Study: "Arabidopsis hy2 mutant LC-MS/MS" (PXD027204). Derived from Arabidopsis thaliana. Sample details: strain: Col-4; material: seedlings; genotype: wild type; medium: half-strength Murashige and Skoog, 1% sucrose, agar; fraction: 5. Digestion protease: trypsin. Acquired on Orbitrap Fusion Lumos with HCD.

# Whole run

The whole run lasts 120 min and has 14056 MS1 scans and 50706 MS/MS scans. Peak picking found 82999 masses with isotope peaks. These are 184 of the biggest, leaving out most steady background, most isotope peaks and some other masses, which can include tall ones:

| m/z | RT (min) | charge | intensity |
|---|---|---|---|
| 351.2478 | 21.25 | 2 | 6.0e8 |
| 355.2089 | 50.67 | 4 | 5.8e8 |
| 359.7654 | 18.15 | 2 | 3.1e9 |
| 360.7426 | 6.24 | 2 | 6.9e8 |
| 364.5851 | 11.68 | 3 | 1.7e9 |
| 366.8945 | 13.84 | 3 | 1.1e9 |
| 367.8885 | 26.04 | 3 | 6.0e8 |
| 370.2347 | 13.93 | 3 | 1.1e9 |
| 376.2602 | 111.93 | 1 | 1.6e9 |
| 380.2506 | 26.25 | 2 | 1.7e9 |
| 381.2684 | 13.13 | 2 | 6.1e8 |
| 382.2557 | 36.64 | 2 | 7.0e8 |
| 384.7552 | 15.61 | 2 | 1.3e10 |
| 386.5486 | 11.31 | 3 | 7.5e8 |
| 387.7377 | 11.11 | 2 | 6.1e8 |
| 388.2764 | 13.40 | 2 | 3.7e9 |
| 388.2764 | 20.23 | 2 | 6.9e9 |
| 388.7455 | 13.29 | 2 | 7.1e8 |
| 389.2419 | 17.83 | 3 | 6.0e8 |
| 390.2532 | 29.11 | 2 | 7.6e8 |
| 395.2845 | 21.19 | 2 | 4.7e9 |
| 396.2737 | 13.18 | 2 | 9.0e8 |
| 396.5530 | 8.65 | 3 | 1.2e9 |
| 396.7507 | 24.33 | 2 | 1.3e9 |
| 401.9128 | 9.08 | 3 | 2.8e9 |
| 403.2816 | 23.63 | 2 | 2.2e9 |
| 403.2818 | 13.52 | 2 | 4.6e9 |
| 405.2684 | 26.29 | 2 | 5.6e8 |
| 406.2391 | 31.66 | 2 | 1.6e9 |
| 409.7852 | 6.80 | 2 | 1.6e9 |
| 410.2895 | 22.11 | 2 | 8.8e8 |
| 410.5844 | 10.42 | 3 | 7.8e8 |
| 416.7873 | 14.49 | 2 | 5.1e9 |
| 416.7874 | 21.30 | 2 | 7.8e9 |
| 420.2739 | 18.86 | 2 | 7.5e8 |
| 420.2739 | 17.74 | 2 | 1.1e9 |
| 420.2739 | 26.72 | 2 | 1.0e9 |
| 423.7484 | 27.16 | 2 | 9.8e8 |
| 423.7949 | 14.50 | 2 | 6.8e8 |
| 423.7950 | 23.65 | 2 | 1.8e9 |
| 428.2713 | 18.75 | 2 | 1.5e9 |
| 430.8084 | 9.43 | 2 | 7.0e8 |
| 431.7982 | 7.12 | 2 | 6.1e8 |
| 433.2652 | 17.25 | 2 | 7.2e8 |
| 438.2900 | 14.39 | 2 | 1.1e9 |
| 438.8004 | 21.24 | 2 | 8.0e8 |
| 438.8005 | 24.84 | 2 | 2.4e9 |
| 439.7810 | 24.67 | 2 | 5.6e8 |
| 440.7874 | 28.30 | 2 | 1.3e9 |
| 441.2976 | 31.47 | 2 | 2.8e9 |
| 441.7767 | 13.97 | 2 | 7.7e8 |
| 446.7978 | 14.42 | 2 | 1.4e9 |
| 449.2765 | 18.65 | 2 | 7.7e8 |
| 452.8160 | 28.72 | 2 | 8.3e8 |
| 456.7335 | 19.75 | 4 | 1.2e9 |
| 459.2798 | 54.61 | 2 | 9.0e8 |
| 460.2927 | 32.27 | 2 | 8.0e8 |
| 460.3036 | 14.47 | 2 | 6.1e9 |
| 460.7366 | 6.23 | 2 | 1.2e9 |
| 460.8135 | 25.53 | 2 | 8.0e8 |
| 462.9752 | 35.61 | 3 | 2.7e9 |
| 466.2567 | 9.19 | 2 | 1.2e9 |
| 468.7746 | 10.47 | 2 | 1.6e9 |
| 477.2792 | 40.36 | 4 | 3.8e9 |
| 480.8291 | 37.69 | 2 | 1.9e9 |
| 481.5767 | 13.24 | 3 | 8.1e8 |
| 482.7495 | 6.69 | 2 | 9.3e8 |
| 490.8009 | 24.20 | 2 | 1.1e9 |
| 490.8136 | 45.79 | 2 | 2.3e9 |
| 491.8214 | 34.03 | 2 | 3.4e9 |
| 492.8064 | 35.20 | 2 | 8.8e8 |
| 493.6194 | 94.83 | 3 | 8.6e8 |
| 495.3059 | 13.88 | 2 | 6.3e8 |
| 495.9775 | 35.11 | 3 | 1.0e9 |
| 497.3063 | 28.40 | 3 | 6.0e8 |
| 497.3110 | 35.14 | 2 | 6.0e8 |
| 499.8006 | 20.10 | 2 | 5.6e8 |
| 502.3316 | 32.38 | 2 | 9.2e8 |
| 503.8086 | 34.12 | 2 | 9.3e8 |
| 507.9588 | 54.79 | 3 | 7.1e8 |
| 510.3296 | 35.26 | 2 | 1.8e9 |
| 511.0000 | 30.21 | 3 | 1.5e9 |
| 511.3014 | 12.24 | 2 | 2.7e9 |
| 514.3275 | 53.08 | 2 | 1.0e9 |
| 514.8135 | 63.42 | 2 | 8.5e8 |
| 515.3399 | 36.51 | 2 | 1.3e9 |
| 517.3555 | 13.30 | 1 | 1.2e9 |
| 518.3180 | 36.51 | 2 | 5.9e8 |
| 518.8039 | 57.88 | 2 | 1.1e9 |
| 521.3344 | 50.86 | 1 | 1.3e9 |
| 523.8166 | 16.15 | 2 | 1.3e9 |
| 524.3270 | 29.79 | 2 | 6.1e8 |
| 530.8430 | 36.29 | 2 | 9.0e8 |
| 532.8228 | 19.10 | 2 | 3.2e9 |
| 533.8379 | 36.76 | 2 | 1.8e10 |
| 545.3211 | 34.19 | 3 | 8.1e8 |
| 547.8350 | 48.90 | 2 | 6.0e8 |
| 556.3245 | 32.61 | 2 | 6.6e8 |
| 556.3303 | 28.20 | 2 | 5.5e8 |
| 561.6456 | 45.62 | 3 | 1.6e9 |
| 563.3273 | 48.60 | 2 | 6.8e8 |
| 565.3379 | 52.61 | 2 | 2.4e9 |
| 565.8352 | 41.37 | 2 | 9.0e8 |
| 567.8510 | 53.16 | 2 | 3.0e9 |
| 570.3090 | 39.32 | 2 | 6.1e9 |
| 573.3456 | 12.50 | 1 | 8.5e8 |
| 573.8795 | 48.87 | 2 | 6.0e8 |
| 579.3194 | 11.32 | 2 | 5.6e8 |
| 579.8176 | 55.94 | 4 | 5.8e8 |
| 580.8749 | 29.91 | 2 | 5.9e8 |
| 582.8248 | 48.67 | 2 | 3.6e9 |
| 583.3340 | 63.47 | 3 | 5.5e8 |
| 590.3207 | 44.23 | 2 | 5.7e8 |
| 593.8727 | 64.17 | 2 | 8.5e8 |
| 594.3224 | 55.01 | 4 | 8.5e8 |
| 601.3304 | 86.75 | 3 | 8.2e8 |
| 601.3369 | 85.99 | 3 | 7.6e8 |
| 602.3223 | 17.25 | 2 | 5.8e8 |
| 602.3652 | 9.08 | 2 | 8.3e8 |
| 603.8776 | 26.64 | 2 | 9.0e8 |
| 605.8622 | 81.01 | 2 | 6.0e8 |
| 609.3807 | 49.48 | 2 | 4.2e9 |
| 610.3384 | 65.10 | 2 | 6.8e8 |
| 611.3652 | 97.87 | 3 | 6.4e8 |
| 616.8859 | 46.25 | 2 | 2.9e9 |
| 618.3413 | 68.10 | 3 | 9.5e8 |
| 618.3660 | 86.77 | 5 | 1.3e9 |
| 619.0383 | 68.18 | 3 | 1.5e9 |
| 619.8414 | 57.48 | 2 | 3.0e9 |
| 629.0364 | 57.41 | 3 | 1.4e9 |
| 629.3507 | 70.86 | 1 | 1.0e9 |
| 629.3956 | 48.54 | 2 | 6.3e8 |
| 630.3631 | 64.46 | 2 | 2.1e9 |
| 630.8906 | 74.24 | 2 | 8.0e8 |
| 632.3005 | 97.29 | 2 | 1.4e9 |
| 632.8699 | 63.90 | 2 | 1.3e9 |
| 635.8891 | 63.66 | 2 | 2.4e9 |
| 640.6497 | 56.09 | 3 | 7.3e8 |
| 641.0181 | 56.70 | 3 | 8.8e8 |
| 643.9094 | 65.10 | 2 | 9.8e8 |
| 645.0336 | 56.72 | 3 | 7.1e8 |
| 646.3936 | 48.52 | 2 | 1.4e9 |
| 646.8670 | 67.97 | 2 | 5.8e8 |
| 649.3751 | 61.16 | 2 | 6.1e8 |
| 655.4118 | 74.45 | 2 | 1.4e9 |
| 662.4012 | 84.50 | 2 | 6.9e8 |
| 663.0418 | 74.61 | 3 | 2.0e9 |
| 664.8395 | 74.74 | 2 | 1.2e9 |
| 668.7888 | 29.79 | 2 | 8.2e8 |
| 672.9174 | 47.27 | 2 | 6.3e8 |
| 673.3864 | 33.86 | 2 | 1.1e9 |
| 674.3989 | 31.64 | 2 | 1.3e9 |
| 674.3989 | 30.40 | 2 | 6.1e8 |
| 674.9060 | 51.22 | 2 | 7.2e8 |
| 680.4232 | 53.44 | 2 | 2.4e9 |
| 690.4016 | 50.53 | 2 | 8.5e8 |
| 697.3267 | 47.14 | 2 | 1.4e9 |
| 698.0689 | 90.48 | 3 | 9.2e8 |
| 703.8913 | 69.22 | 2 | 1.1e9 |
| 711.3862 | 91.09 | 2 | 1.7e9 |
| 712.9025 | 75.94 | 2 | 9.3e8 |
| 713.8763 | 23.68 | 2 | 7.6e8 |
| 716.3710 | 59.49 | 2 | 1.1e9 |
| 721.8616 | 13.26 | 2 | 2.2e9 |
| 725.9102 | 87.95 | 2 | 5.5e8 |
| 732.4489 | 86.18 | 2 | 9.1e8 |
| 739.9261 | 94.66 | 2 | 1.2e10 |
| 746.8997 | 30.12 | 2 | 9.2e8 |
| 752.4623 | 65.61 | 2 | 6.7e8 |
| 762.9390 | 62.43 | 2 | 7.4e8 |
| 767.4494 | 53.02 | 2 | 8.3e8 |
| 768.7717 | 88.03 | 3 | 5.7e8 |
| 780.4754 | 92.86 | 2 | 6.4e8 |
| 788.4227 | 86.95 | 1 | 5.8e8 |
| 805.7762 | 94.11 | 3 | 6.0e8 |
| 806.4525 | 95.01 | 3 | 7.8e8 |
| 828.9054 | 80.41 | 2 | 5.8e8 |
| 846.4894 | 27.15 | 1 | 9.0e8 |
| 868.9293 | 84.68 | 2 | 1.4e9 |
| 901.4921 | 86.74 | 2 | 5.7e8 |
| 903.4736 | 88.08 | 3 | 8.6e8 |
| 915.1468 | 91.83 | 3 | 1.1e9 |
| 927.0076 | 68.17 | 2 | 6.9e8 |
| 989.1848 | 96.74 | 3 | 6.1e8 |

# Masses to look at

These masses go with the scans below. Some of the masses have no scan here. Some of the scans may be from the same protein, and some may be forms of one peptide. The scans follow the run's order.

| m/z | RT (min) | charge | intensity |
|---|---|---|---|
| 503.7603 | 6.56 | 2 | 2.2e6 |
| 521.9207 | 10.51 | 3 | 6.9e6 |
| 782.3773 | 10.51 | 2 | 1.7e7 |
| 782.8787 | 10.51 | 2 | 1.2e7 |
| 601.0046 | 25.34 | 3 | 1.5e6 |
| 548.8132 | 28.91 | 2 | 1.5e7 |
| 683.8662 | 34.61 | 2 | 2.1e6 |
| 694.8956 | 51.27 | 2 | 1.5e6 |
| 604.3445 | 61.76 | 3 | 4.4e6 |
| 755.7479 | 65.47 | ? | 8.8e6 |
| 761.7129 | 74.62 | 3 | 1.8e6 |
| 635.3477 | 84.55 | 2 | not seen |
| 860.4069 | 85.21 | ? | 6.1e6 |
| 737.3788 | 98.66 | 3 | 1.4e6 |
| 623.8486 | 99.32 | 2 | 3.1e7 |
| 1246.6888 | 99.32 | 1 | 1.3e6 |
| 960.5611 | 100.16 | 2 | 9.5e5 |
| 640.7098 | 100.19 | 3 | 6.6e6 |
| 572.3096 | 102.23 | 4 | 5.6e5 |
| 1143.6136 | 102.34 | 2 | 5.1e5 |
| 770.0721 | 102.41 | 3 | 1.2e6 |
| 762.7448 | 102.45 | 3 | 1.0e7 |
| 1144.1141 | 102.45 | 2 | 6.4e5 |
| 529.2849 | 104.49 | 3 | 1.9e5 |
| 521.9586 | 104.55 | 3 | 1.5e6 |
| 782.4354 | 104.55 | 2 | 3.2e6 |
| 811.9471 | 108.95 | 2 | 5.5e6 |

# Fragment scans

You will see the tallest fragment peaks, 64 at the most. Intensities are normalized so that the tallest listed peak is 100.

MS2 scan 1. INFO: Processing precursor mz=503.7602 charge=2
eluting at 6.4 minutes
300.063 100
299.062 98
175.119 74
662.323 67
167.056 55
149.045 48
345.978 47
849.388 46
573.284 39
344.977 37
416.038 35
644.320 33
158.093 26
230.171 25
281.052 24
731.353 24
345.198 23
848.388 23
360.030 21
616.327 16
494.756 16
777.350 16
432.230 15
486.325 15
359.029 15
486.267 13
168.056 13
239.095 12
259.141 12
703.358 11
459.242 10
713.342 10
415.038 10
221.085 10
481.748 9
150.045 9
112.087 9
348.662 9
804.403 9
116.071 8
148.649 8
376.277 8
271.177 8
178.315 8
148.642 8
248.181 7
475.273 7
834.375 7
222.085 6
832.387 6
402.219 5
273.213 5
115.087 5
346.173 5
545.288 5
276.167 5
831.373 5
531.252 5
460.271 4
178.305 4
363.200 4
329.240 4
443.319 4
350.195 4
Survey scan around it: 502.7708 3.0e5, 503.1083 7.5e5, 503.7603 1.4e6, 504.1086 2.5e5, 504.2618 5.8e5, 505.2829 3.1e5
Annotated peaks: y1 (175.119) | y2 (276.167) | y3 (363.200) | y7 (662.323) | b1 (345.198) | b2 (402.219) | b3 (459.242) | b4 (573.284) | b5 (644.320) | b6 (731.353) | y1-NH3 (158.093) | y2-NH3 (259.141) | y3-NH3 (346.173) | y5-NH3 (531.252) | b6-H2O (713.342) | a4 (545.288) | a5 (616.327) | a6 (703.358) | precursor-H2O^2 (494.756) | imm(R-NH3) (112.087) | tag ion (230.171)
First choice: (tmt)-DGGNASTR
Confidence: near certain
Close rivals: none close
From: Nuclear transcription factor Y subunit B-3 (NFYB3, O23310)

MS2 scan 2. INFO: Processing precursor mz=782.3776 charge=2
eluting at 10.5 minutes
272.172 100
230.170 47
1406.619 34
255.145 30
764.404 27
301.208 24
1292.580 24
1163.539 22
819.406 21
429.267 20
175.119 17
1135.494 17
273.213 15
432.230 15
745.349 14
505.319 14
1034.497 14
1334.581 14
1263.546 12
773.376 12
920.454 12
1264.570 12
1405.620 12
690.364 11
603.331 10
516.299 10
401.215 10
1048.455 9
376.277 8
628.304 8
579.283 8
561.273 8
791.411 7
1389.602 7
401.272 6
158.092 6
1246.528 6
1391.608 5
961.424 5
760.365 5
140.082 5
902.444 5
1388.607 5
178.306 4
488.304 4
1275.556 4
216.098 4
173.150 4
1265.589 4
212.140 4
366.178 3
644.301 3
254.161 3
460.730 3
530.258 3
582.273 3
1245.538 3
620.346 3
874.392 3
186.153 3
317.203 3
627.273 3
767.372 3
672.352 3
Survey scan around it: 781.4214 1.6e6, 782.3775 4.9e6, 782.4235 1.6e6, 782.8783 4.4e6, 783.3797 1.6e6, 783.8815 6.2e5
Annotated peaks: y1 (175.119) | y2 (272.172) | y3 (401.215) | y4 (530.258) | y5 (644.301) | y6 (745.349) | y7 (874.392) | y8 (961.424) | y9 (1048.455) | y10 (1135.494) | y11 (1263.546) | b1 (301.208) | b2 (429.267) | b3 (516.299) | b4 (603.331) | b5 (690.364) | b6 (819.406) | b7 (920.454) | b8 (1034.497) | b9 (1163.539) | b10 (1292.580) | y1-NH3 (158.092) | y2-H2O (254.161) | y2-NH3 (255.145) | y5-NH3 (627.273) | y11-H2O (1245.538) | y11-NH3 (1246.528) | b5-H2O (672.352) | b7-H2O (902.444) | b10-NH3 (1275.556) | a1 (273.213) | a2 (401.272) | a3 (488.304) | a6 (791.411) | precursor-H2O^2 (773.376) | internal QS (216.098) | tag ion (230.170)
First choice: (tmt)-AQSSSETNEEPR
Confidence: near certain
Close rivals: none close
From: Probable proteasome inhibitor (At3g53970, Q9M330)

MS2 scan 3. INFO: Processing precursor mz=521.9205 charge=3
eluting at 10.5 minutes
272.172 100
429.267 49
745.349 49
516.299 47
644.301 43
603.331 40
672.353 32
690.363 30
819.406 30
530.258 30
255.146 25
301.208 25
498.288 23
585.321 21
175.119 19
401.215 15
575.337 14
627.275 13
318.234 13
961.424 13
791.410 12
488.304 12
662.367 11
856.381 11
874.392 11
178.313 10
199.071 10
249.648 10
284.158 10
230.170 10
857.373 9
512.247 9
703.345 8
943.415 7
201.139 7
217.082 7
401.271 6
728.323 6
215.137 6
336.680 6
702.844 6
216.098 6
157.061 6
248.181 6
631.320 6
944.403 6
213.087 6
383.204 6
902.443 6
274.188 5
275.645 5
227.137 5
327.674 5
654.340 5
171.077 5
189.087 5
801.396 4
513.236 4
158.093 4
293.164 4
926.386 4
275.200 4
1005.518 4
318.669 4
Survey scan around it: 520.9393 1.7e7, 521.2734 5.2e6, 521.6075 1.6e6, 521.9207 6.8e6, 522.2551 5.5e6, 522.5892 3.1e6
The same neutral mass as scan 2, at another charge and at about the same time. Shared peaks include scan 2's y1, y2, y3, y4, y5, y6, y7 and y8.
Annotated peaks: y1 (175.119) | y2 (272.172) | y3 (401.215) | y4 (530.258) | y5 (644.301) | y6 (745.349) | y7 (874.392) | y8 (961.424) | b1 (301.208) | b2 (429.267) | b3 (516.299) | b4 (603.331) | b5 (690.363) | b6 (819.406) | y1-NH3 (158.093) | y2-NH3 (255.146) | y3-H2O (383.204) | y4-H2O (512.247) | y4-NH3 (513.236) | y5-NH3 (627.275) | y6-NH3 (728.323) | y7-H2O (856.381) | y7-NH3 (857.373) | y8-H2O (943.415) | y8-NH3 (944.403) | b3-H2O (498.288) | b4-H2O (585.321) | b5-H2O (672.353) | b6-H2O (801.396) | b7-H2O (902.443) | a2 (401.271) | a3 (488.304) | a4 (575.337) | a5 (662.367) | a6 (791.410) | internal SE-CO (189.087) | internal SE-H2O (199.071) | internal QS (216.098) | internal SE (217.082) | tag ion (230.170)
First choice: (tmt)-AQSSSETNEEPR
Confidence: near certain
Close rivals: none close
From: Probable proteasome inhibitor (At3g53970, Q9M330)

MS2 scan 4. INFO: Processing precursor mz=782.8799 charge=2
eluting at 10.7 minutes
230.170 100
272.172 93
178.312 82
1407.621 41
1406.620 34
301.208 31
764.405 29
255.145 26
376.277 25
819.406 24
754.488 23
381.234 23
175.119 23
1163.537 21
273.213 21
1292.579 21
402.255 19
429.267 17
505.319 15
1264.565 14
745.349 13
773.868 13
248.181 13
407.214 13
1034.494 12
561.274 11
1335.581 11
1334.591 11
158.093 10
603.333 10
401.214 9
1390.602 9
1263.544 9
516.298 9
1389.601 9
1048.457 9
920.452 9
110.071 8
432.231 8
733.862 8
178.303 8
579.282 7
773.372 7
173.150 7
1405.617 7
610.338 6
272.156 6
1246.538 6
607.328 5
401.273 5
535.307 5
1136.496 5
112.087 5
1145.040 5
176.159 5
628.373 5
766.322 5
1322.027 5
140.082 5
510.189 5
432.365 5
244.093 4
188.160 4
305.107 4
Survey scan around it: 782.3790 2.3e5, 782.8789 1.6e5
Annotated peaks: y1 (175.119) | y2 (272.172) | y3 (401.214) | y6 (745.349) | y9 (1048.457) | y11 (1263.544) | b1 (301.208) | b2 (429.267) | b3 (516.298) | b4 (603.333) | b6 (819.406) | b7 (920.452) | b8 (1034.494) | b9 (1163.537) | b10 (1292.579) | y1-NH3 (158.093) | y2-NH3 (255.145) | a1 (273.213) | a2 (401.273) | precursor-H2O^2 (773.372) | precursor-NH3^2 (773.868) | imm(R-NH3) (112.087) | tag ion (230.170)
First choice: (tmt)-AQSSSETNEEPR via the M+1 peak
Confidence: near certain
Close rivals: none close
From: Probable proteasome inhibitor (At3g53970, Q9M330)

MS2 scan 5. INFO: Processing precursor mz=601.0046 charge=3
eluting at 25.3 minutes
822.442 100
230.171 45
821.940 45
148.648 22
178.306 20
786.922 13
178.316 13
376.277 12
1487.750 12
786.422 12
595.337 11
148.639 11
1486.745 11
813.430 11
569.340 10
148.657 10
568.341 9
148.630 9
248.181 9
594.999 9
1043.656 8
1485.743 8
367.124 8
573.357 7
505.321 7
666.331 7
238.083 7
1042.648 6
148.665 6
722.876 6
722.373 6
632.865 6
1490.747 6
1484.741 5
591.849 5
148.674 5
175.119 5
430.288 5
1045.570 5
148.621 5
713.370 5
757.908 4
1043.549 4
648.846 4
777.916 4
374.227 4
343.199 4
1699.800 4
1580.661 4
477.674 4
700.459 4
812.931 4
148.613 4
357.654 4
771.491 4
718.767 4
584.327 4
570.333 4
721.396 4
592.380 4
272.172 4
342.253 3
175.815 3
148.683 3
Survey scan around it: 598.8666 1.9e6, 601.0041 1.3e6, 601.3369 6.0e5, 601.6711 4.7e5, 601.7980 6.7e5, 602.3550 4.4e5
Annotated peaks: y1 (376.277) | y2 (505.321) | y6^2 (568.341) | y7^2 (632.865) | y9^2 (757.908) | b2 (374.227) | b4 (666.331) | b7^2 (584.327) | b8^2 (648.846) | b9^2 (713.370) | precursor-H2O^3 (594.999) | precursor-NH3^3 (595.337) | tag ion (230.171)
First choice: (tmt)-GSYEGSK(tmt)EEK(tmt)
Confidence: very likely
Close rivals: none close
From: Transmembrane 9 superfamily member 7 (TMN7, Q9LIC2)

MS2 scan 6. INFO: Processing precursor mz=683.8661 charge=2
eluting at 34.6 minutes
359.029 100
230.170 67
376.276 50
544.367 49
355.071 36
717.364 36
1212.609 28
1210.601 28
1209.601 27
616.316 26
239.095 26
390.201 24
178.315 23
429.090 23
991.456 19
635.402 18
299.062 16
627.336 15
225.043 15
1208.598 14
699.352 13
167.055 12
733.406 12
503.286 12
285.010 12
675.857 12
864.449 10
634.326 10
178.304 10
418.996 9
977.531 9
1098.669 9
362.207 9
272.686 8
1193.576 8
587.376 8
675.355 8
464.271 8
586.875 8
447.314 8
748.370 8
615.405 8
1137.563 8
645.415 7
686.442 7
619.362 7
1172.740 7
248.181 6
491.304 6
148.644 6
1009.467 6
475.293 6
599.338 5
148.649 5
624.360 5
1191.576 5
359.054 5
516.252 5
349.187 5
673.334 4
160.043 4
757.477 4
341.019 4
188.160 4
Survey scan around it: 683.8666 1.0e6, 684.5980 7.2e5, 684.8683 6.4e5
Annotated peaks: y1 (376.276) | y2 (491.304) | y3 (619.362) | y4 (733.406) | y5 (864.449) | y6 (977.531) | b1 (390.201) | b2 (503.286) | b3 (634.326) | b4 (748.370) | b6 (991.456) | b3-H2O (616.316) | a1 (362.207) | a2 (475.293) | precursor-NH3^2 (675.355) | tag ion (230.170) | precursor-NH3^2 M+1 (675.857)
First choice: (tmt)-C(cam)LMNQDK(tmt)
Confidence: near certain
Close rivals: none close
From: Flavone 3'-O-methyltransferase 1 (OMT1, Q9FK25)

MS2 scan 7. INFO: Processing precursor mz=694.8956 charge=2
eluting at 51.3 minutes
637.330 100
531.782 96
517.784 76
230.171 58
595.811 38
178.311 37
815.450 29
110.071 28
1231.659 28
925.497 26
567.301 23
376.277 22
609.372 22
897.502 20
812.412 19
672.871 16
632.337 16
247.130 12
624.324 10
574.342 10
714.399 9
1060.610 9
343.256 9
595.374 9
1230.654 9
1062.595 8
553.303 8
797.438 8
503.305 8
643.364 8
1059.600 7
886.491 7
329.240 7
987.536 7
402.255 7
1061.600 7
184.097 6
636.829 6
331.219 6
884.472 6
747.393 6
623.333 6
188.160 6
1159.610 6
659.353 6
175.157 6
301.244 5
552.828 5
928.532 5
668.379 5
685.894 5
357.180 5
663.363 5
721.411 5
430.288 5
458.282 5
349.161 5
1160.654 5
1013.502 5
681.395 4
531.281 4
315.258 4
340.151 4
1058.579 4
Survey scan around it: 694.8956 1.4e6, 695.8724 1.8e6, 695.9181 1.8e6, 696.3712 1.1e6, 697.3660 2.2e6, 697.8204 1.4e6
Annotated peaks: y1 (376.277) | y3 (668.379) | y4 (815.450) | y5 (886.491) | y6 (987.536) | y7 (1058.579) | b1 (331.219) | b2 (402.255) | b3 (503.305) | b4 (574.342) | b5 (721.411) | b6 (884.472) | y4-H2O (797.438) | precursor-H2O^2 (685.894) | tag ion (230.171)
First choice: (tmt)-TATAFYEK(tmt)
Confidence: very likely
Close rivals: none close
From: NO-associated protein 1, chloroplastic/mitochondrial (NOA1, Q66GP9)

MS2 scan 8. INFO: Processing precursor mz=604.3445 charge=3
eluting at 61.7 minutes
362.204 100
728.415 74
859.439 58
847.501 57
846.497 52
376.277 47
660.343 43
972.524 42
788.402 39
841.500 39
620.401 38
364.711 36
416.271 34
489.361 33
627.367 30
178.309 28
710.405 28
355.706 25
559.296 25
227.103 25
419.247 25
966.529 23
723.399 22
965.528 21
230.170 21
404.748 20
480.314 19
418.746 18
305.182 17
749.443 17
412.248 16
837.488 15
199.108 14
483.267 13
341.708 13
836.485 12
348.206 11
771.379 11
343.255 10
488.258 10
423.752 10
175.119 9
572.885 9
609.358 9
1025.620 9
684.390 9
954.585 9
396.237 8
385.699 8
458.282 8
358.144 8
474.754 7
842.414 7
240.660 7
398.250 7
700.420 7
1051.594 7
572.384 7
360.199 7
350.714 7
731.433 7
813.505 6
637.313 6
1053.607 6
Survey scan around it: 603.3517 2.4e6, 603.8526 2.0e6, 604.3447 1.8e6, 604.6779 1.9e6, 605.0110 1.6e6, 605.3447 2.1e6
Annotated peaks: y1 (376.277) | y2 (489.361) | y3 (620.401) | y4 (749.443) | y5 (846.497) | y5^2 (423.752) | b1 (343.255) | b2 (480.314) | b2^2 (240.660) | b3 (609.358) | b3^2 (305.182) | b4 (723.399) | b4^2 (362.204) | b5 (836.485) | b5^2 (418.746) | b6 (965.528) | b6^2 (483.267) | y4-H2O (731.433) | b6-NH3^2 (474.754) | internal PEM (358.144) | tag ion (230.170) | y5 M+1 (847.501) | b6 M+1 (966.529)
First choice: (tmt)-IHENLEPEMIK(tmt)
Confidence: near certain
Close rivals: none close
From: Cellulose synthase-like protein E1 (CSLE1, Q8VZK9)

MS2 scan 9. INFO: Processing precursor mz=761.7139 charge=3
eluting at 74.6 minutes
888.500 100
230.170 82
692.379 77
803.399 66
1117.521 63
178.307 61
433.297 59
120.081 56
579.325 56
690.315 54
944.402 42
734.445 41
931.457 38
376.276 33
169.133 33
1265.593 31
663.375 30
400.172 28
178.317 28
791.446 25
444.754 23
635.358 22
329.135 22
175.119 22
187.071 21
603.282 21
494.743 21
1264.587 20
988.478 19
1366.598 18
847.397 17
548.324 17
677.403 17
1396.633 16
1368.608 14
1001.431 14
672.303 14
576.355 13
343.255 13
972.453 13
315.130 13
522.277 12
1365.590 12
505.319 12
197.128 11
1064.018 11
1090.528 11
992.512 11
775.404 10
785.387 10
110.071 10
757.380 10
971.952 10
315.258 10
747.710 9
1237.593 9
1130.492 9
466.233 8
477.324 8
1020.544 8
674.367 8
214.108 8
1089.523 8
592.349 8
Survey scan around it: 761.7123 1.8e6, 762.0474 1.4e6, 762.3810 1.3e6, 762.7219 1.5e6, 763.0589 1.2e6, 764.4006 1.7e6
Annotated peaks: y1 (376.276) | y2 (433.297) | y3 (548.324) | y4 (635.358) | y5 (692.379) | y6 (791.446) | y7 (888.500) | y7^2 (444.754) | b3 (603.282) | b4 (690.315) | b5 (803.399) | b6 (931.457) | b7 (988.478) | b8 (1117.521) | b9 (1264.587) | y5-H2O (674.367) | b4-H2O (672.303) | b5-H2O (785.387) | a5 (775.404) | a8 (1089.523) | internal PV-CO (169.133) | internal GE (187.071) | internal PV (197.128) | internal QGE (315.130) | imm(F) (120.081) | tag ion (230.170) | b9 M+1 (1265.593)
First choice: (tmt)-EEDSIQGEFMPVGSDGK(tmt)
Confidence: near certain
Close rivals: none close
From: T1B9.16 protein (T1B9.16, Q9SFU8)

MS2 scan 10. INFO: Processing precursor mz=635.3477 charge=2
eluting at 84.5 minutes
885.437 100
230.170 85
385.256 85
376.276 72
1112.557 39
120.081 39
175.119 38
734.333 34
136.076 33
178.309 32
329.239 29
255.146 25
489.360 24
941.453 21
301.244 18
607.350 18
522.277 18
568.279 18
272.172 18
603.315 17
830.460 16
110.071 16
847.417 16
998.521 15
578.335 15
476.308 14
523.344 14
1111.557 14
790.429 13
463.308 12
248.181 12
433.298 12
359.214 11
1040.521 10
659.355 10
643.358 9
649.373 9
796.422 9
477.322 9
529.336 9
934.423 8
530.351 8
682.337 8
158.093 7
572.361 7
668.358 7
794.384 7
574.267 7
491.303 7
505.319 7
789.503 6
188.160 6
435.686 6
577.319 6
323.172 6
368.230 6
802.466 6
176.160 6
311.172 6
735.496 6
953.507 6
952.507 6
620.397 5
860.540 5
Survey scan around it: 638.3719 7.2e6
Annotated peaks: y1 (175.119) | y2 (272.172) | y3 (385.256) | y6 (794.384) | y7 (941.453) | b1 (329.239) | b2 (476.308) | b3 (607.350) | b5 (885.437) | b6 (998.521) | y1-NH3 (158.093) | y2-NH3 (255.146) | y3-NH3 (368.230) | y5-H2O^2 (323.172) | a1 (301.244) | imm(F) (120.081) | imm(Y) (136.076) | tag ion (230.170)
First choice: (tmt)-VFMYDLPR
Confidence: near certain
Close rivals: none close
From: T1F15.13 protein (T1F15.13, O64805)

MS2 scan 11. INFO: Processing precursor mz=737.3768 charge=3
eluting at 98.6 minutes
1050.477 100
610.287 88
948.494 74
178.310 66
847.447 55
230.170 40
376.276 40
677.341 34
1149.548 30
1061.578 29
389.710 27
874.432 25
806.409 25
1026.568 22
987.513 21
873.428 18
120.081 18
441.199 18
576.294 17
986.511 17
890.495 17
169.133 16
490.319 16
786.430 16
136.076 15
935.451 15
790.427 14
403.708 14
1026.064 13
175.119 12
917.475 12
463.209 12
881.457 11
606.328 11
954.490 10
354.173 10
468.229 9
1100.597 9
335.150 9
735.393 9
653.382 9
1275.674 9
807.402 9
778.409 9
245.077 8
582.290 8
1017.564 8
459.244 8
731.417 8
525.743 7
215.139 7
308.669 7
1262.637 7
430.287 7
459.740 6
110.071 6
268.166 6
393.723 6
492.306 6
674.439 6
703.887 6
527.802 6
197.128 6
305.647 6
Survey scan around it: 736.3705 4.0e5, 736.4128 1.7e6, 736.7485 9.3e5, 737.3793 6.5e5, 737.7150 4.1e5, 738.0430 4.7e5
Annotated peaks: y1 (175.119) | y2 (335.150) | y3 (463.209) | y4 (576.294) | y5 (677.341) | y6 (790.427) | y7 (847.447) | y8 (948.494) | y9 (1061.578) | y11 (1275.674) | b3 (610.287) | b5 (806.409) | b6 (935.451) | b7 (1050.477) | b8 (1149.548) | b9 (1262.637) | a3 (582.290) | a5 (778.409) | internal PV-CO (169.133) | internal PV (197.128) | internal IT (215.139) | internal ED (245.077) | internal PVED (441.199) | imm(Y) (136.076) | tag ion (230.170)
First choice: (tmt)-YGC(cam)PVEDVITGLTIQC(cam)R
Confidence: near certain
Close rivals: none close
From: Cellulose synthase-like protein E1 (CSLE1, Q8VZK9)

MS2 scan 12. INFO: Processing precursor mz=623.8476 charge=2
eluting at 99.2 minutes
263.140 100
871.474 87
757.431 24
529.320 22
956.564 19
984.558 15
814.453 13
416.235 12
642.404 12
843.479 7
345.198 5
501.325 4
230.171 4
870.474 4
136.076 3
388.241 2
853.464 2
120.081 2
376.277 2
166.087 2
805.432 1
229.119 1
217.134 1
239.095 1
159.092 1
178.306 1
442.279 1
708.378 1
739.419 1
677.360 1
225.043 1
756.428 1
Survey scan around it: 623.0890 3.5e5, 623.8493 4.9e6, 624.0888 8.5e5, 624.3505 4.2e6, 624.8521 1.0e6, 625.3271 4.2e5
Annotated peaks: y1 (166.087) | y2 (263.140) | b1 (345.198) | b2 (416.235) | b3 (529.320) | b4 (642.404) | b5 (757.431) | b6 (814.453) | b7 (871.474) | b8 (984.558) | b5-H2O (739.419) | b7-H2O (853.464) | a2 (388.241) | a3 (501.325) | a7 (843.479) | a8 (956.564) | internal LD (229.119) | imm(F) (120.081) | tag ion (230.171)
First choice: (tmt)-DAILDGGIPF
Confidence: near certain
Close rivals: none close
From: Flavone 3'-O-methyltransferase 1 (OMT1, Q9FK25)

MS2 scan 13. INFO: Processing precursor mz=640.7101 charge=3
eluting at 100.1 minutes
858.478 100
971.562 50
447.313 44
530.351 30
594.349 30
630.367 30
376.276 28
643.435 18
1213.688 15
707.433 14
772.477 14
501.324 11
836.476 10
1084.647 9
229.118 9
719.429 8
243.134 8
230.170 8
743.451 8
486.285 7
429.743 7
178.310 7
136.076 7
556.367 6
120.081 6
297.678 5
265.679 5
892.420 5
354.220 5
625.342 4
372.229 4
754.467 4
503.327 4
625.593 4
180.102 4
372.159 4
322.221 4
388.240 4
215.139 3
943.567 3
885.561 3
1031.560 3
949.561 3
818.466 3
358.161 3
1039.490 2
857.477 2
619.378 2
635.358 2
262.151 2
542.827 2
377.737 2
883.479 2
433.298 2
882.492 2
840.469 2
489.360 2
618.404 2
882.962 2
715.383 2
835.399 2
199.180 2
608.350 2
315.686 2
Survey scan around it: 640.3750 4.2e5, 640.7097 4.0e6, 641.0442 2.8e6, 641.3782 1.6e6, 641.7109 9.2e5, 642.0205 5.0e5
Annotated peaks: y1 (376.276) | y2 (447.313) | y3 (594.349) | y3^2 (297.678) | y4 (707.433) | y4^2 (354.220) | y5 (836.476) | y6 (949.561) | b2 (388.240) | b3 (501.324) | b4 (630.367) | b5 (743.451) | b6 (858.478) | b7 (971.562) | b8 (1084.647) | b9 (1213.688) | y3-CH4SO (530.351) | y3-CH4SO^2 (265.679) | y4-CH4SO (643.435) | y4-CH4SO^2 (322.221) | y5-CH4SO (772.477) | y5-H2O (818.466) | y6-CH4SO (885.561) | b6-H2O (840.469) | a7 (943.567) | precursor-CH4SO^3 (619.378) | internal LE-CO (215.139) | internal LD (229.118) | internal LE (243.134) | internal ELD (358.161) | tag ion (230.170)
First choice: (tmt)-SALELDLLEIM(ox)AK(tmt)
Confidence: near certain
Close rivals: none close
From: Flavone 3'-O-methyltransferase 1 (OMT1, Q9FK25)

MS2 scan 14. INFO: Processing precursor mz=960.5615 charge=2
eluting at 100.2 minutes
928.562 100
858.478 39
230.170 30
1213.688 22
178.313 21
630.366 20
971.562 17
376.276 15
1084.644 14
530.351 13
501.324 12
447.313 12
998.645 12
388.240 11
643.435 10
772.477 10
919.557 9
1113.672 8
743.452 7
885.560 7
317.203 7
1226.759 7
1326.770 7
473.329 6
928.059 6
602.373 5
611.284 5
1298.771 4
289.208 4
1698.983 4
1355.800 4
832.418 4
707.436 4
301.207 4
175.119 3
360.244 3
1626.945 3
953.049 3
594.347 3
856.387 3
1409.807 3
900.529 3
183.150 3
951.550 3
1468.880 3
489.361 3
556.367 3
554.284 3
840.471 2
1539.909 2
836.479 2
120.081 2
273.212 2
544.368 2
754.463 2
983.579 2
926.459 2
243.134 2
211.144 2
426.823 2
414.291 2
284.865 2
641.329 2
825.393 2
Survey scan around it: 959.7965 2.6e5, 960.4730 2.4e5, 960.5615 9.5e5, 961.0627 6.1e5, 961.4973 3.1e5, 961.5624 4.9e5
The same neutral mass as scan 13, at another charge and at about the same time. The peaks in common include that scan's b7, b8, b9, y1, y2, y3, y4 and y5.
Annotated peaks: y1 (376.276) | y2 (447.313) | y3 (594.347) | y4 (707.436) | y5 (836.479) | b1 (317.203) | b2 (388.240) | b3 (501.324) | b4 (630.366) | b5 (743.452) | b6 (858.478) | b7 (971.562) | b8 (1084.644) | b9 (1213.688) | b10 (1326.770) | y3-CH4SO (530.351) | y4-CH4SO (643.435) | y5-CH4SO (772.477) | y6-CH4SO (885.560) | y7-CH4SO (998.645) | y8-CH4SO (1113.672) | y9-CH4SO (1226.759) | y10-CH4SO (1355.800) | y11-CH4SO (1468.880) | b6-H2O (840.471) | b11-CH4SO (1409.807) | a1 (289.208) | a2 (360.244) | a3 (473.329) | a4 (602.373) | a10 (1298.771) | precursor-CH4SO^2 (928.562) | precursor-H2O^2 (951.550) | tag ion (230.170)
First choice: (tmt)-SALELDLLEIM(ox)AK(tmt)
Confidence: very likely
Close rivals: (tmt)-SALELDLLEIMSK(tmt) (long shot)
From: Flavone 3'-O-methyltransferase 1 (OMT1, Q9FK25)

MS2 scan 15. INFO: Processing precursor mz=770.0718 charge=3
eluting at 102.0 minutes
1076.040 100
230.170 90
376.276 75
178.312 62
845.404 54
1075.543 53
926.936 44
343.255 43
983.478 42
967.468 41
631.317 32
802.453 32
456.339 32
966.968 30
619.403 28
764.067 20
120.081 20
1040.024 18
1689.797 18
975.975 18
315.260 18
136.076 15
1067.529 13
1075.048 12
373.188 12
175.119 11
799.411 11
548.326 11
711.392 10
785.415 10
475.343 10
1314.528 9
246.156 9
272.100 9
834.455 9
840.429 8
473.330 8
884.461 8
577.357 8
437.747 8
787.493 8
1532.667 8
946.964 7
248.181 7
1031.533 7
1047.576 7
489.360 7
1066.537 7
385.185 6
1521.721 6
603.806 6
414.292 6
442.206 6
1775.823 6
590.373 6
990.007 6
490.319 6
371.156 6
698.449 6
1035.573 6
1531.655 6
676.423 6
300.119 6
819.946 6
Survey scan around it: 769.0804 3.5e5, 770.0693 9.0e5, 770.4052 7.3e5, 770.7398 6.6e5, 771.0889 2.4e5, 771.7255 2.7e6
Annotated peaks: y1 (376.276) | y2^2 (246.156) | y3 (548.326) | y4 (711.392) | y9^2 (631.317) | y11 (1521.721) | y13 (1689.797) | y13^2 (845.404) | y14^2 (926.936) | y15^2 (983.478) | b1 (343.255) | b2 (456.339) | b3 (619.403) | b5 (787.493) | b7 (1047.576) | b4-H2O (698.449) | a1 (315.260) | precursor-H2O^3 (764.067) | imm(Y) (136.076) | tag ion (230.170)
First choice: (tmt)-LIYPAMEALSQEYGDK(tmt) with a sodium ion in place of a proton (+21.982 Da) (unlocalised)
Confidence: very likely
Close rivals: none close
From: Thioredoxin X, chloroplastic (ATHX, Q8LD49)

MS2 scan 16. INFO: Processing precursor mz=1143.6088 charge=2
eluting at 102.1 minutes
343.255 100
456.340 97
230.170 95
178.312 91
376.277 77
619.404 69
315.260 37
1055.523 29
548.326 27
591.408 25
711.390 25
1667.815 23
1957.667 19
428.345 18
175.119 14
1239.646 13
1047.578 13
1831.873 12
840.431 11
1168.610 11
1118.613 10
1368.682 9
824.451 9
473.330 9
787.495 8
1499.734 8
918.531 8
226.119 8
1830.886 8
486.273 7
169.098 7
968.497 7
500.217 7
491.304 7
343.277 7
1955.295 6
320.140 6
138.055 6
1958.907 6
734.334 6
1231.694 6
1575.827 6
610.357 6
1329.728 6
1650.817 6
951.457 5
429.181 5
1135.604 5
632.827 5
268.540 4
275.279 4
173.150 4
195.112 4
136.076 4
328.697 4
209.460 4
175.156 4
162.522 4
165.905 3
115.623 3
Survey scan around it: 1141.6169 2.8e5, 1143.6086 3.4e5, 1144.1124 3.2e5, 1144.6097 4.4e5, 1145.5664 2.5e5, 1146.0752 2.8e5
Against scan 15, this peptide measures about 21.99 Da lighter. Recurring here: scan 15's b1, b2, b3, b5, b7, y1, y3 and y4. Shifted by that mass: scan 15's y11 to 1499.734, y13 to 1667.815.
Annotated peaks: y1 (376.277) | y2 (491.304) | y3 (548.326) | y4 (711.390) | y5 (840.431) | y6 (968.497) | y7 (1055.523) | y8 (1168.610) | y9 (1239.646) | y10 (1368.682) | y11 (1499.734) | y13 (1667.815) | y14 (1830.886) | b1 (343.255) | b2 (456.340) | b3 (619.404) | b5 (787.495) | b6 (918.531) | b7 (1047.578) | b8 (1118.613) | b9 (1231.694) | b12 (1575.827) | y6-NH3 (951.457) | a1 (315.260) | a2 (428.345) | a3 (591.408) | internal PA (169.098) | internal PAME (429.181) | internal PAMEA (500.217) | imm(Y) (136.076) | tag ion (230.170)
First choice: (tmt)-LIYPAMEALSQEYGDK(tmt)
Confidence: near certain
Close rivals: none close
From: Thioredoxin X, chloroplastic (ATHX, Q8LD49)

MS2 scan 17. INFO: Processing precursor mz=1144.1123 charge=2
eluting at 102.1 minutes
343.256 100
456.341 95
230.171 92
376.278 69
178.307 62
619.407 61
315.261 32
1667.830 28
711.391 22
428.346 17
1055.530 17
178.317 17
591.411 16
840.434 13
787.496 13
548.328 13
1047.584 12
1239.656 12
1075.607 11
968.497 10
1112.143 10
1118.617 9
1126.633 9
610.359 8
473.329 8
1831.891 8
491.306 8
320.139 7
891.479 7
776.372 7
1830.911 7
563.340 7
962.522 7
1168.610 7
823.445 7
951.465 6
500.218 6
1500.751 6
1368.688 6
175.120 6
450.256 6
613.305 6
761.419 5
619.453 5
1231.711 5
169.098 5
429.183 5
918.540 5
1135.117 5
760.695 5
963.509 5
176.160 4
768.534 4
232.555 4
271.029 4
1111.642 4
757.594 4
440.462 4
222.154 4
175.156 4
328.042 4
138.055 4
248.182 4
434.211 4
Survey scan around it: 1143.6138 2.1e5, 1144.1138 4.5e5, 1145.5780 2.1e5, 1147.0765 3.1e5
Annotated peaks: y1 (376.278) | y2 (491.306) | y3 (548.328) | y4 (711.391) | y5 (840.434) | y6 (968.497) | y7 (1055.530) | y8 (1168.610) | y9 (1239.656) | y10 (1368.688) | y13 (1667.830) | y14 (1830.911) | b1 (343.256) | b2 (456.341) | b3 (619.407) | b5 (787.496) | b6 (918.540) | b7 (1047.584) | b8 (1118.617) | b9 (1231.711) | y6-NH3 (951.465) | a1 (315.261) | a2 (428.346) | a3 (591.411) | internal PA (169.098) | internal PAME (429.183) | internal PAMEA (500.218) | internal PAMEAL (613.305) | tag ion (230.171)
First choice: (tmt)-LIYPAMEALSQEYGDK(tmt) via the M+1 peak
Confidence: near certain
Close rivals: none close
From: Thioredoxin X, chloroplastic (ATHX, Q8LD49)

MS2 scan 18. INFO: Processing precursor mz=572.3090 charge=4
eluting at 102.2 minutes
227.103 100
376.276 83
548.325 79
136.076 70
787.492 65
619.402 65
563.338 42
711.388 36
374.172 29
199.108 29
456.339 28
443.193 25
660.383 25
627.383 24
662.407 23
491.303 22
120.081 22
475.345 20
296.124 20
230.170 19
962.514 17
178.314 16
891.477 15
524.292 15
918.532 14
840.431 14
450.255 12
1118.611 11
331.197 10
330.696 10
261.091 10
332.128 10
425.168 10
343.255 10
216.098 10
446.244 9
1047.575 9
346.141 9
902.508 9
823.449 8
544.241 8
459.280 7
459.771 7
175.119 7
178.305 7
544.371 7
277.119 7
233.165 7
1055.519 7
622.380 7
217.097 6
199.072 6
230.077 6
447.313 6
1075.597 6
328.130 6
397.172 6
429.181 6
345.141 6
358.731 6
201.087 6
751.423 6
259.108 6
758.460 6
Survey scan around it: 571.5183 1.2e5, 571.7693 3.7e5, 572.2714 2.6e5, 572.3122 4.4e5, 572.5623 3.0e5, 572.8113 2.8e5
Same neutral mass as scan 16, at another charge and at about the same time. Recurring here: that scan's b7, b8, y1, y2, y3, y4, y5 and y7.
Annotated peaks: y1 (376.276) | y2 (491.303) | y3 (548.325) | y4 (711.388) | y5 (840.431) | y7 (1055.519) | b1 (343.255) | b2 (456.339) | b3 (619.402) | b5 (787.492) | b6 (918.532) | b7 (1047.575) | b8 (1118.611) | internal EA (201.087) | internal SQ (216.098) | internal ME (261.091) | internal AME (332.128) | internal SQE (345.141) | internal PAME (429.181) | imm(Y) (136.076) | tag ion (230.170)
First choice: (tmt)-LIYPAMEALSQEYGDK(tmt)
Confidence: near certain
Close rivals: none close
From: Thioredoxin X, chloroplastic (ATHX, Q8LD49)
Likely interfering peptide: (tmt)-GYLVNDAIIFEAEM(ox)VK(tmt) [z=4] - b2 (450.255) | y2 (475.345) | b3 (563.338) | y3 (622.380) | b4 (662.407) | y4 (751.423) | b6 (891.477) | b7 (962.514) | b8 (1075.597)

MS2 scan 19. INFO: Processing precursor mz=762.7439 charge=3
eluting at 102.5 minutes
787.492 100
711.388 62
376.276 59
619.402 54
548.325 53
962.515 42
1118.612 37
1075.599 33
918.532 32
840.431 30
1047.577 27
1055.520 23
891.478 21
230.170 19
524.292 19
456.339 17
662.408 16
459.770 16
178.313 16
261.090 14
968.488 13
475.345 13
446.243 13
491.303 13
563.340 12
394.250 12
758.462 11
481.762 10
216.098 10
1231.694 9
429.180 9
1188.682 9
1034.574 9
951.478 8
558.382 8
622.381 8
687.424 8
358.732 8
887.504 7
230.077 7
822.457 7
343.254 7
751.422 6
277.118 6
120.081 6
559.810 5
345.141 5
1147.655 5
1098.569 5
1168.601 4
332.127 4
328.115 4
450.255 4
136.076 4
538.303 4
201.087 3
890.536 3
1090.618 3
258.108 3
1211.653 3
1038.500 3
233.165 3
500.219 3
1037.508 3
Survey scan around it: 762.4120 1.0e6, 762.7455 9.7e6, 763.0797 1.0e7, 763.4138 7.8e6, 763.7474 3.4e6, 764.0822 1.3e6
Same neutral mass as scan 18, in a different charge state and at about the same time. Shared peaks include scan 18's b7, b8, y1, y2, y3, y4, y5 and y7.
Annotated peaks: y1 (376.276) | y2 (491.303) | y3 (548.325) | y4 (711.388) | y5 (840.431) | y6 (968.488) | y7 (1055.520) | y8 (1168.601) | b1 (343.254) | b2 (456.339) | b3 (619.402) | b5 (787.492) | b6 (918.532) | b7 (1047.577) | b8 (1118.612) | b9 (1231.694) | y7-H2O (1037.508) | y7-NH3 (1038.500) | a6 (890.536) | a8 (1090.618) | internal EA (201.087) | internal SQ (216.098) | internal QE (258.108) | internal ME (261.090) | internal AME (332.127) | internal SQE (345.141) | internal PAME (429.180) | internal PAMEA (500.219) | imm(Y) (136.076) | tag ion (230.170)
First choice: (tmt)-LIYPAMEALSQEYGDK(tmt)
Confidence: near certain
Close rivals: none close
From: Thioredoxin X, chloroplastic (ATHX, Q8LD49)

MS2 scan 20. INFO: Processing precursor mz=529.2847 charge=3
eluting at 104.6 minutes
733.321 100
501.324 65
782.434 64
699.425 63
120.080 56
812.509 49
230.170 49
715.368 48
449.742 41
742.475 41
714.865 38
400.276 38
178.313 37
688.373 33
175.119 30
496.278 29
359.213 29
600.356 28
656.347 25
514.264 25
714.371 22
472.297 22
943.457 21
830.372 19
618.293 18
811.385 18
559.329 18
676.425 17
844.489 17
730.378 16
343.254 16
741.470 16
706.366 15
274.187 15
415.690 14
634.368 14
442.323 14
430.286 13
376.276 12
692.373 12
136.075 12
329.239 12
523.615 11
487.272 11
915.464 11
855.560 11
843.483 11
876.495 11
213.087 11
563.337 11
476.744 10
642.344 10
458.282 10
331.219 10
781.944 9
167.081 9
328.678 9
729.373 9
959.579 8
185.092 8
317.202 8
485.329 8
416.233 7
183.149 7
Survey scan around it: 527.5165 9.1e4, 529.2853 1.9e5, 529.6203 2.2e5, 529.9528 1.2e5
Annotated peaks: y1 (175.119) | y5 (634.368) | y7^2 (449.742) | y8^2 (514.264) | b1 (317.202) | b2 (430.286) | b3 (559.329) | b4 (688.373) | precursor-NH3^3 (523.615) | imm(F) (120.080) | tag ion (230.170)
First choice: (tmt)-SLEEIEALFQR plus a sodium ion in place of a proton (+21.982 Da), site not determined
Confidence: very likely
Close rivals: none close
From: Probable polyol transporter 6 (PLT6, Q8GXR2)

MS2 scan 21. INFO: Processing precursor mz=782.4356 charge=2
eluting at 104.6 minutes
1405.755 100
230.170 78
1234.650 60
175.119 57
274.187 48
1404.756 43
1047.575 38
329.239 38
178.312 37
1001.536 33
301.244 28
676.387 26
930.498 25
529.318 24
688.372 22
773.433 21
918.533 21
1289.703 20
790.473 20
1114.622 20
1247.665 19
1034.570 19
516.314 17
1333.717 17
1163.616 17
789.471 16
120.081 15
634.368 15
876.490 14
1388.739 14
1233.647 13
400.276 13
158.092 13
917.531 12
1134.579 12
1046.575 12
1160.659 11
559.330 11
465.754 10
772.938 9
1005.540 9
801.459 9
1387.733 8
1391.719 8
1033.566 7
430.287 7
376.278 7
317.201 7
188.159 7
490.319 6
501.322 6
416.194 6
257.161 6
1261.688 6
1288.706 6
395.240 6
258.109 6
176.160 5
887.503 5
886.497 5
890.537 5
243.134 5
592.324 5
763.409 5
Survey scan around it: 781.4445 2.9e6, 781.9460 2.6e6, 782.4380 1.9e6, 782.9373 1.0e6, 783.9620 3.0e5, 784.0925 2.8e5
Compared with scan 20, this peptide measures about 21.98 Da lighter. Shared peaks include that scan's b1, b2, b3, b4, y1 and y5.
Annotated peaks: y1 (175.119) | y5 (634.368) | y6 (763.409) | y7 (876.490) | y8 (1005.540) | y9 (1134.579) | y10 (1247.665) | b1 (317.201) | b2 (430.287) | b3 (559.330) | b4 (688.372) | b5 (801.459) | b6 (930.498) | b7 (1001.536) | b8 (1114.622) | b9 (1261.688) | y1-NH3 (158.092) | precursor-H2O^2 (773.433) | imm(F) (120.081) | tag ion (230.170)
First choice: (tmt)-SLEEIEALFQR
Confidence: near certain
Close rivals: none close
From: Probable polyol transporter 6 (PLT6, Q8GXR2)
Likely interfering peptide: (tmt)-VAEFLQELEVR [z=2] - y2 (274.187) | b2 (400.276) | y4 (516.314) | b3 (529.318) | b4 (676.387) | b5 (789.471) | y7 (886.497) | b6 (917.531) | y8 (1033.566) | b7 (1046.575) | y10 (1233.647) | b9 (1288.706)

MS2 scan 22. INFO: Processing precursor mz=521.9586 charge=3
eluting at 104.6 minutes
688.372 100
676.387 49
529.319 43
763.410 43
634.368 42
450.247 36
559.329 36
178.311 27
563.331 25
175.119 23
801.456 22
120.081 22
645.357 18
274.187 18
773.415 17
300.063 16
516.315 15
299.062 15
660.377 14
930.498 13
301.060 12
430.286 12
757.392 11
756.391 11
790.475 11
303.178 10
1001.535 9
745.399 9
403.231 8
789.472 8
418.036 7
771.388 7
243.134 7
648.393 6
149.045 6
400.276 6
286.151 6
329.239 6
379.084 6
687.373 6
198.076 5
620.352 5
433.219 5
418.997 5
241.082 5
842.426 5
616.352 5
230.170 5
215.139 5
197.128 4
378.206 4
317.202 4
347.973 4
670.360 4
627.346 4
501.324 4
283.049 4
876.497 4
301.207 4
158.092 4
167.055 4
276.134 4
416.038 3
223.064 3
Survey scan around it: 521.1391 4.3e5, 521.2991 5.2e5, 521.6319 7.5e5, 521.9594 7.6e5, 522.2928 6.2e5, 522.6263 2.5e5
Same neutral mass as scan 21, in a different charge state and at about the same time. Shared peaks include that scan's b4, b5, b6, b7, y1, y5, y6 and y7.
Annotated peaks: y1 (175.119) | y2 (303.178) | y3 (450.247) | y4 (563.331) | y5 (634.368) | y6 (763.410) | y7 (876.497) | b1 (317.202) | b2 (430.286) | b3 (559.329) | b4 (688.372) | b5 (801.456) | b6 (930.498) | b7 (1001.535) | y1-NH3 (158.092) | y2-NH3 (286.151) | y3-NH3 (433.219) | y6-H2O (745.399) | b4-H2O (670.360) | a4 (660.377) | internal LE-CO (215.139) | internal LE (243.134) | internal FQ (276.134) | imm(F) (120.081) | tag ion (230.170)
First choice: (tmt)-SLEEIEALFQR
Confidence: near certain
Close rivals: none close
From: Probable polyol transporter 6 (PLT6, Q8GXR2)

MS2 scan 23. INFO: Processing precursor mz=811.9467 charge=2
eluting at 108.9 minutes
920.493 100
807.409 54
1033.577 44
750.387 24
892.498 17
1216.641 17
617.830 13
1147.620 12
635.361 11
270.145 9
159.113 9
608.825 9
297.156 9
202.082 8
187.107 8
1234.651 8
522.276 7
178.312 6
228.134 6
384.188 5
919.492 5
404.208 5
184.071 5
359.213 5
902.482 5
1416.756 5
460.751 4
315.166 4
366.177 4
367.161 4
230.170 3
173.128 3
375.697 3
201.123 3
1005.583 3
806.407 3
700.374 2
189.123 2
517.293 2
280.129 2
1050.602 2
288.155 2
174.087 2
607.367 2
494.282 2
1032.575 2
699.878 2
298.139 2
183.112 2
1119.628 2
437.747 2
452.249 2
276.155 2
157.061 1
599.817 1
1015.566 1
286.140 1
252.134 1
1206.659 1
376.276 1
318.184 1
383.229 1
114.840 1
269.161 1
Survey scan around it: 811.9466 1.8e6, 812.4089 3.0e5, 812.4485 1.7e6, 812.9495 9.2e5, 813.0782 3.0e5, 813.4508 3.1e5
Annotated peaks: y2 (189.123) | y3 (276.155) | b1 (359.213) | b2 (522.276) | b3 (635.361) | b4 (750.387) | b5 (807.409) | b6 (920.493) | b7 (1033.577) | b8 (1147.620) | b9 (1234.651) | b6-H2O (902.482) | b7-H2O (1015.566) | b9-H2O (1216.641) | b11-H2O (1416.756) | a2 (494.282) | a3 (607.367) | a6 (892.498) | a7 (1005.583) | a8 (1119.628) | a9 (1206.659) | internal SV-CO (159.113) | internal SI-CO (173.128) | internal NS-CO (174.087) | internal SI-H2O (183.112) | internal NS-H2O (184.071) | internal SV (187.107) | internal SI (201.123) | internal NS (202.082) | internal LN (228.134) | internal SIS-H2O (270.145) | internal IDG (286.140) | internal SIS (288.155) | internal LNS-H2O (297.156) | internal LNS (315.166) | tag ion (230.170)
First choice: (tmt)-EYIDGLLNSISVA
Confidence: near certain
Close rivals: none close
From: Thioredoxin X, chloroplastic (ATHX, Q8LD49)

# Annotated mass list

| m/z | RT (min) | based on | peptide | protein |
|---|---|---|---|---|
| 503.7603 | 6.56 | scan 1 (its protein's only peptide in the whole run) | (tmt)-DGGNASTR | NFYB3 (rests on one peptide) |
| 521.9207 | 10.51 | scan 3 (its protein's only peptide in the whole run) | (tmt)-AQSSSETNEEPR | At3g53970 (rests on one peptide) |
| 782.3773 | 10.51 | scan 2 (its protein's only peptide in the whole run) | (tmt)-AQSSSETNEEPR | At3g53970 (rests on one peptide) |
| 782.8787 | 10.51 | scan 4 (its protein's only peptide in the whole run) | (tmt)-AQSSSETNEEPR via the M+1 peak | At3g53970 (rests on one peptide) |
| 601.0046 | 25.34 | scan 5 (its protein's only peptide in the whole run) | (tmt)-GSYEGSK(tmt)EEK(tmt) | TMN7 (rests on one peptide) |
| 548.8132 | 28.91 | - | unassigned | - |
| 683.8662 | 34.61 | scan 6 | (tmt)-C(cam)LMNQDK(tmt) | OMT1 |
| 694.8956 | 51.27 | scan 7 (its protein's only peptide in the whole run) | (tmt)-TATAFYEK(tmt) | NOA1 (rests on one peptide) |
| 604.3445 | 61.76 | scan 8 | (tmt)-IHENLEPEMIK(tmt) | CSLE1 |
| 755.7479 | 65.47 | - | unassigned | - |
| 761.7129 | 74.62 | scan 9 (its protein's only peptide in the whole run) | (tmt)-EEDSIQGEFMPVGSDGK(tmt) | T1B9.16 (rests on one peptide) |
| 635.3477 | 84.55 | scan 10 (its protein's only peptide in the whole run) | (tmt)-VFMYDLPR | T1F15.13 (rests on one peptide) |
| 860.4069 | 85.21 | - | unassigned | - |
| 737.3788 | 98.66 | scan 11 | (tmt)-YGC(cam)PVEDVITGLTIQC(cam)R | CSLE1 |
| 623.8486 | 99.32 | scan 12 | (tmt)-DAILDGGIPF | OMT1 |
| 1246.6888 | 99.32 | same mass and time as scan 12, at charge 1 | (tmt)-DAILDGGIPF | OMT1 |
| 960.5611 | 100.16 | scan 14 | (tmt)-SALELDLLEIM(ox)AK(tmt) | OMT1 |
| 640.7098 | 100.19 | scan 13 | (tmt)-SALELDLLEIM(ox)AK(tmt) | OMT1 |
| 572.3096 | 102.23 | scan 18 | (tmt)-LIYPAMEALSQEYGDK(tmt) | ATHX |
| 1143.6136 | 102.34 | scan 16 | (tmt)-LIYPAMEALSQEYGDK(tmt) | ATHX |
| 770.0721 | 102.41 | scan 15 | (tmt)-LIYPAMEALSQEYGDK(tmt) + a sodium ion in place of a proton (+21.982 Da) (site open) | ATHX |
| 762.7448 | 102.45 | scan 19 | (tmt)-LIYPAMEALSQEYGDK(tmt) | ATHX |
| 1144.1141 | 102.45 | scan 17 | (tmt)-LIYPAMEALSQEYGDK(tmt) via the M+1 peak | ATHX |
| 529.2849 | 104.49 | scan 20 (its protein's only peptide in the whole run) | (tmt)-SLEEIEALFQR and a sodium ion in place of a proton (+21.982 Da), position not fixed by the fragments | PLT6 (rests on one peptide) |
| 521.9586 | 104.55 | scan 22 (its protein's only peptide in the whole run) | (tmt)-SLEEIEALFQR | PLT6 (rests on one peptide) |
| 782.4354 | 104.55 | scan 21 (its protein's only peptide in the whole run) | (tmt)-SLEEIEALFQR | PLT6 (rests on one peptide) |
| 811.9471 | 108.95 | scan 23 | (tmt)-EYIDGLLNSISVA | ATHX |

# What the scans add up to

- Scans 6, 12, 13 and 14: 3 peptides of Flavone 3'-O-methyltransferase 1 (OMT1, Q9FK25). These scans cover residues 38-50, 126-132 and 143-152 of its 363 residues.
- Scans 8 and 11: 2 peptides of Cellulose synthase-like protein E1 (CSLE1, Q8VZK9). These scans cover residues 406-416 and 437-453 of its 729 residues.
- Scans 15, 16, 17, 18, 19 and 23: 2 peptides of Thioredoxin X, chloroplastic (ATHX, Q8LD49). These scans cover residues 104-119 and 170-182 of its 182 residues.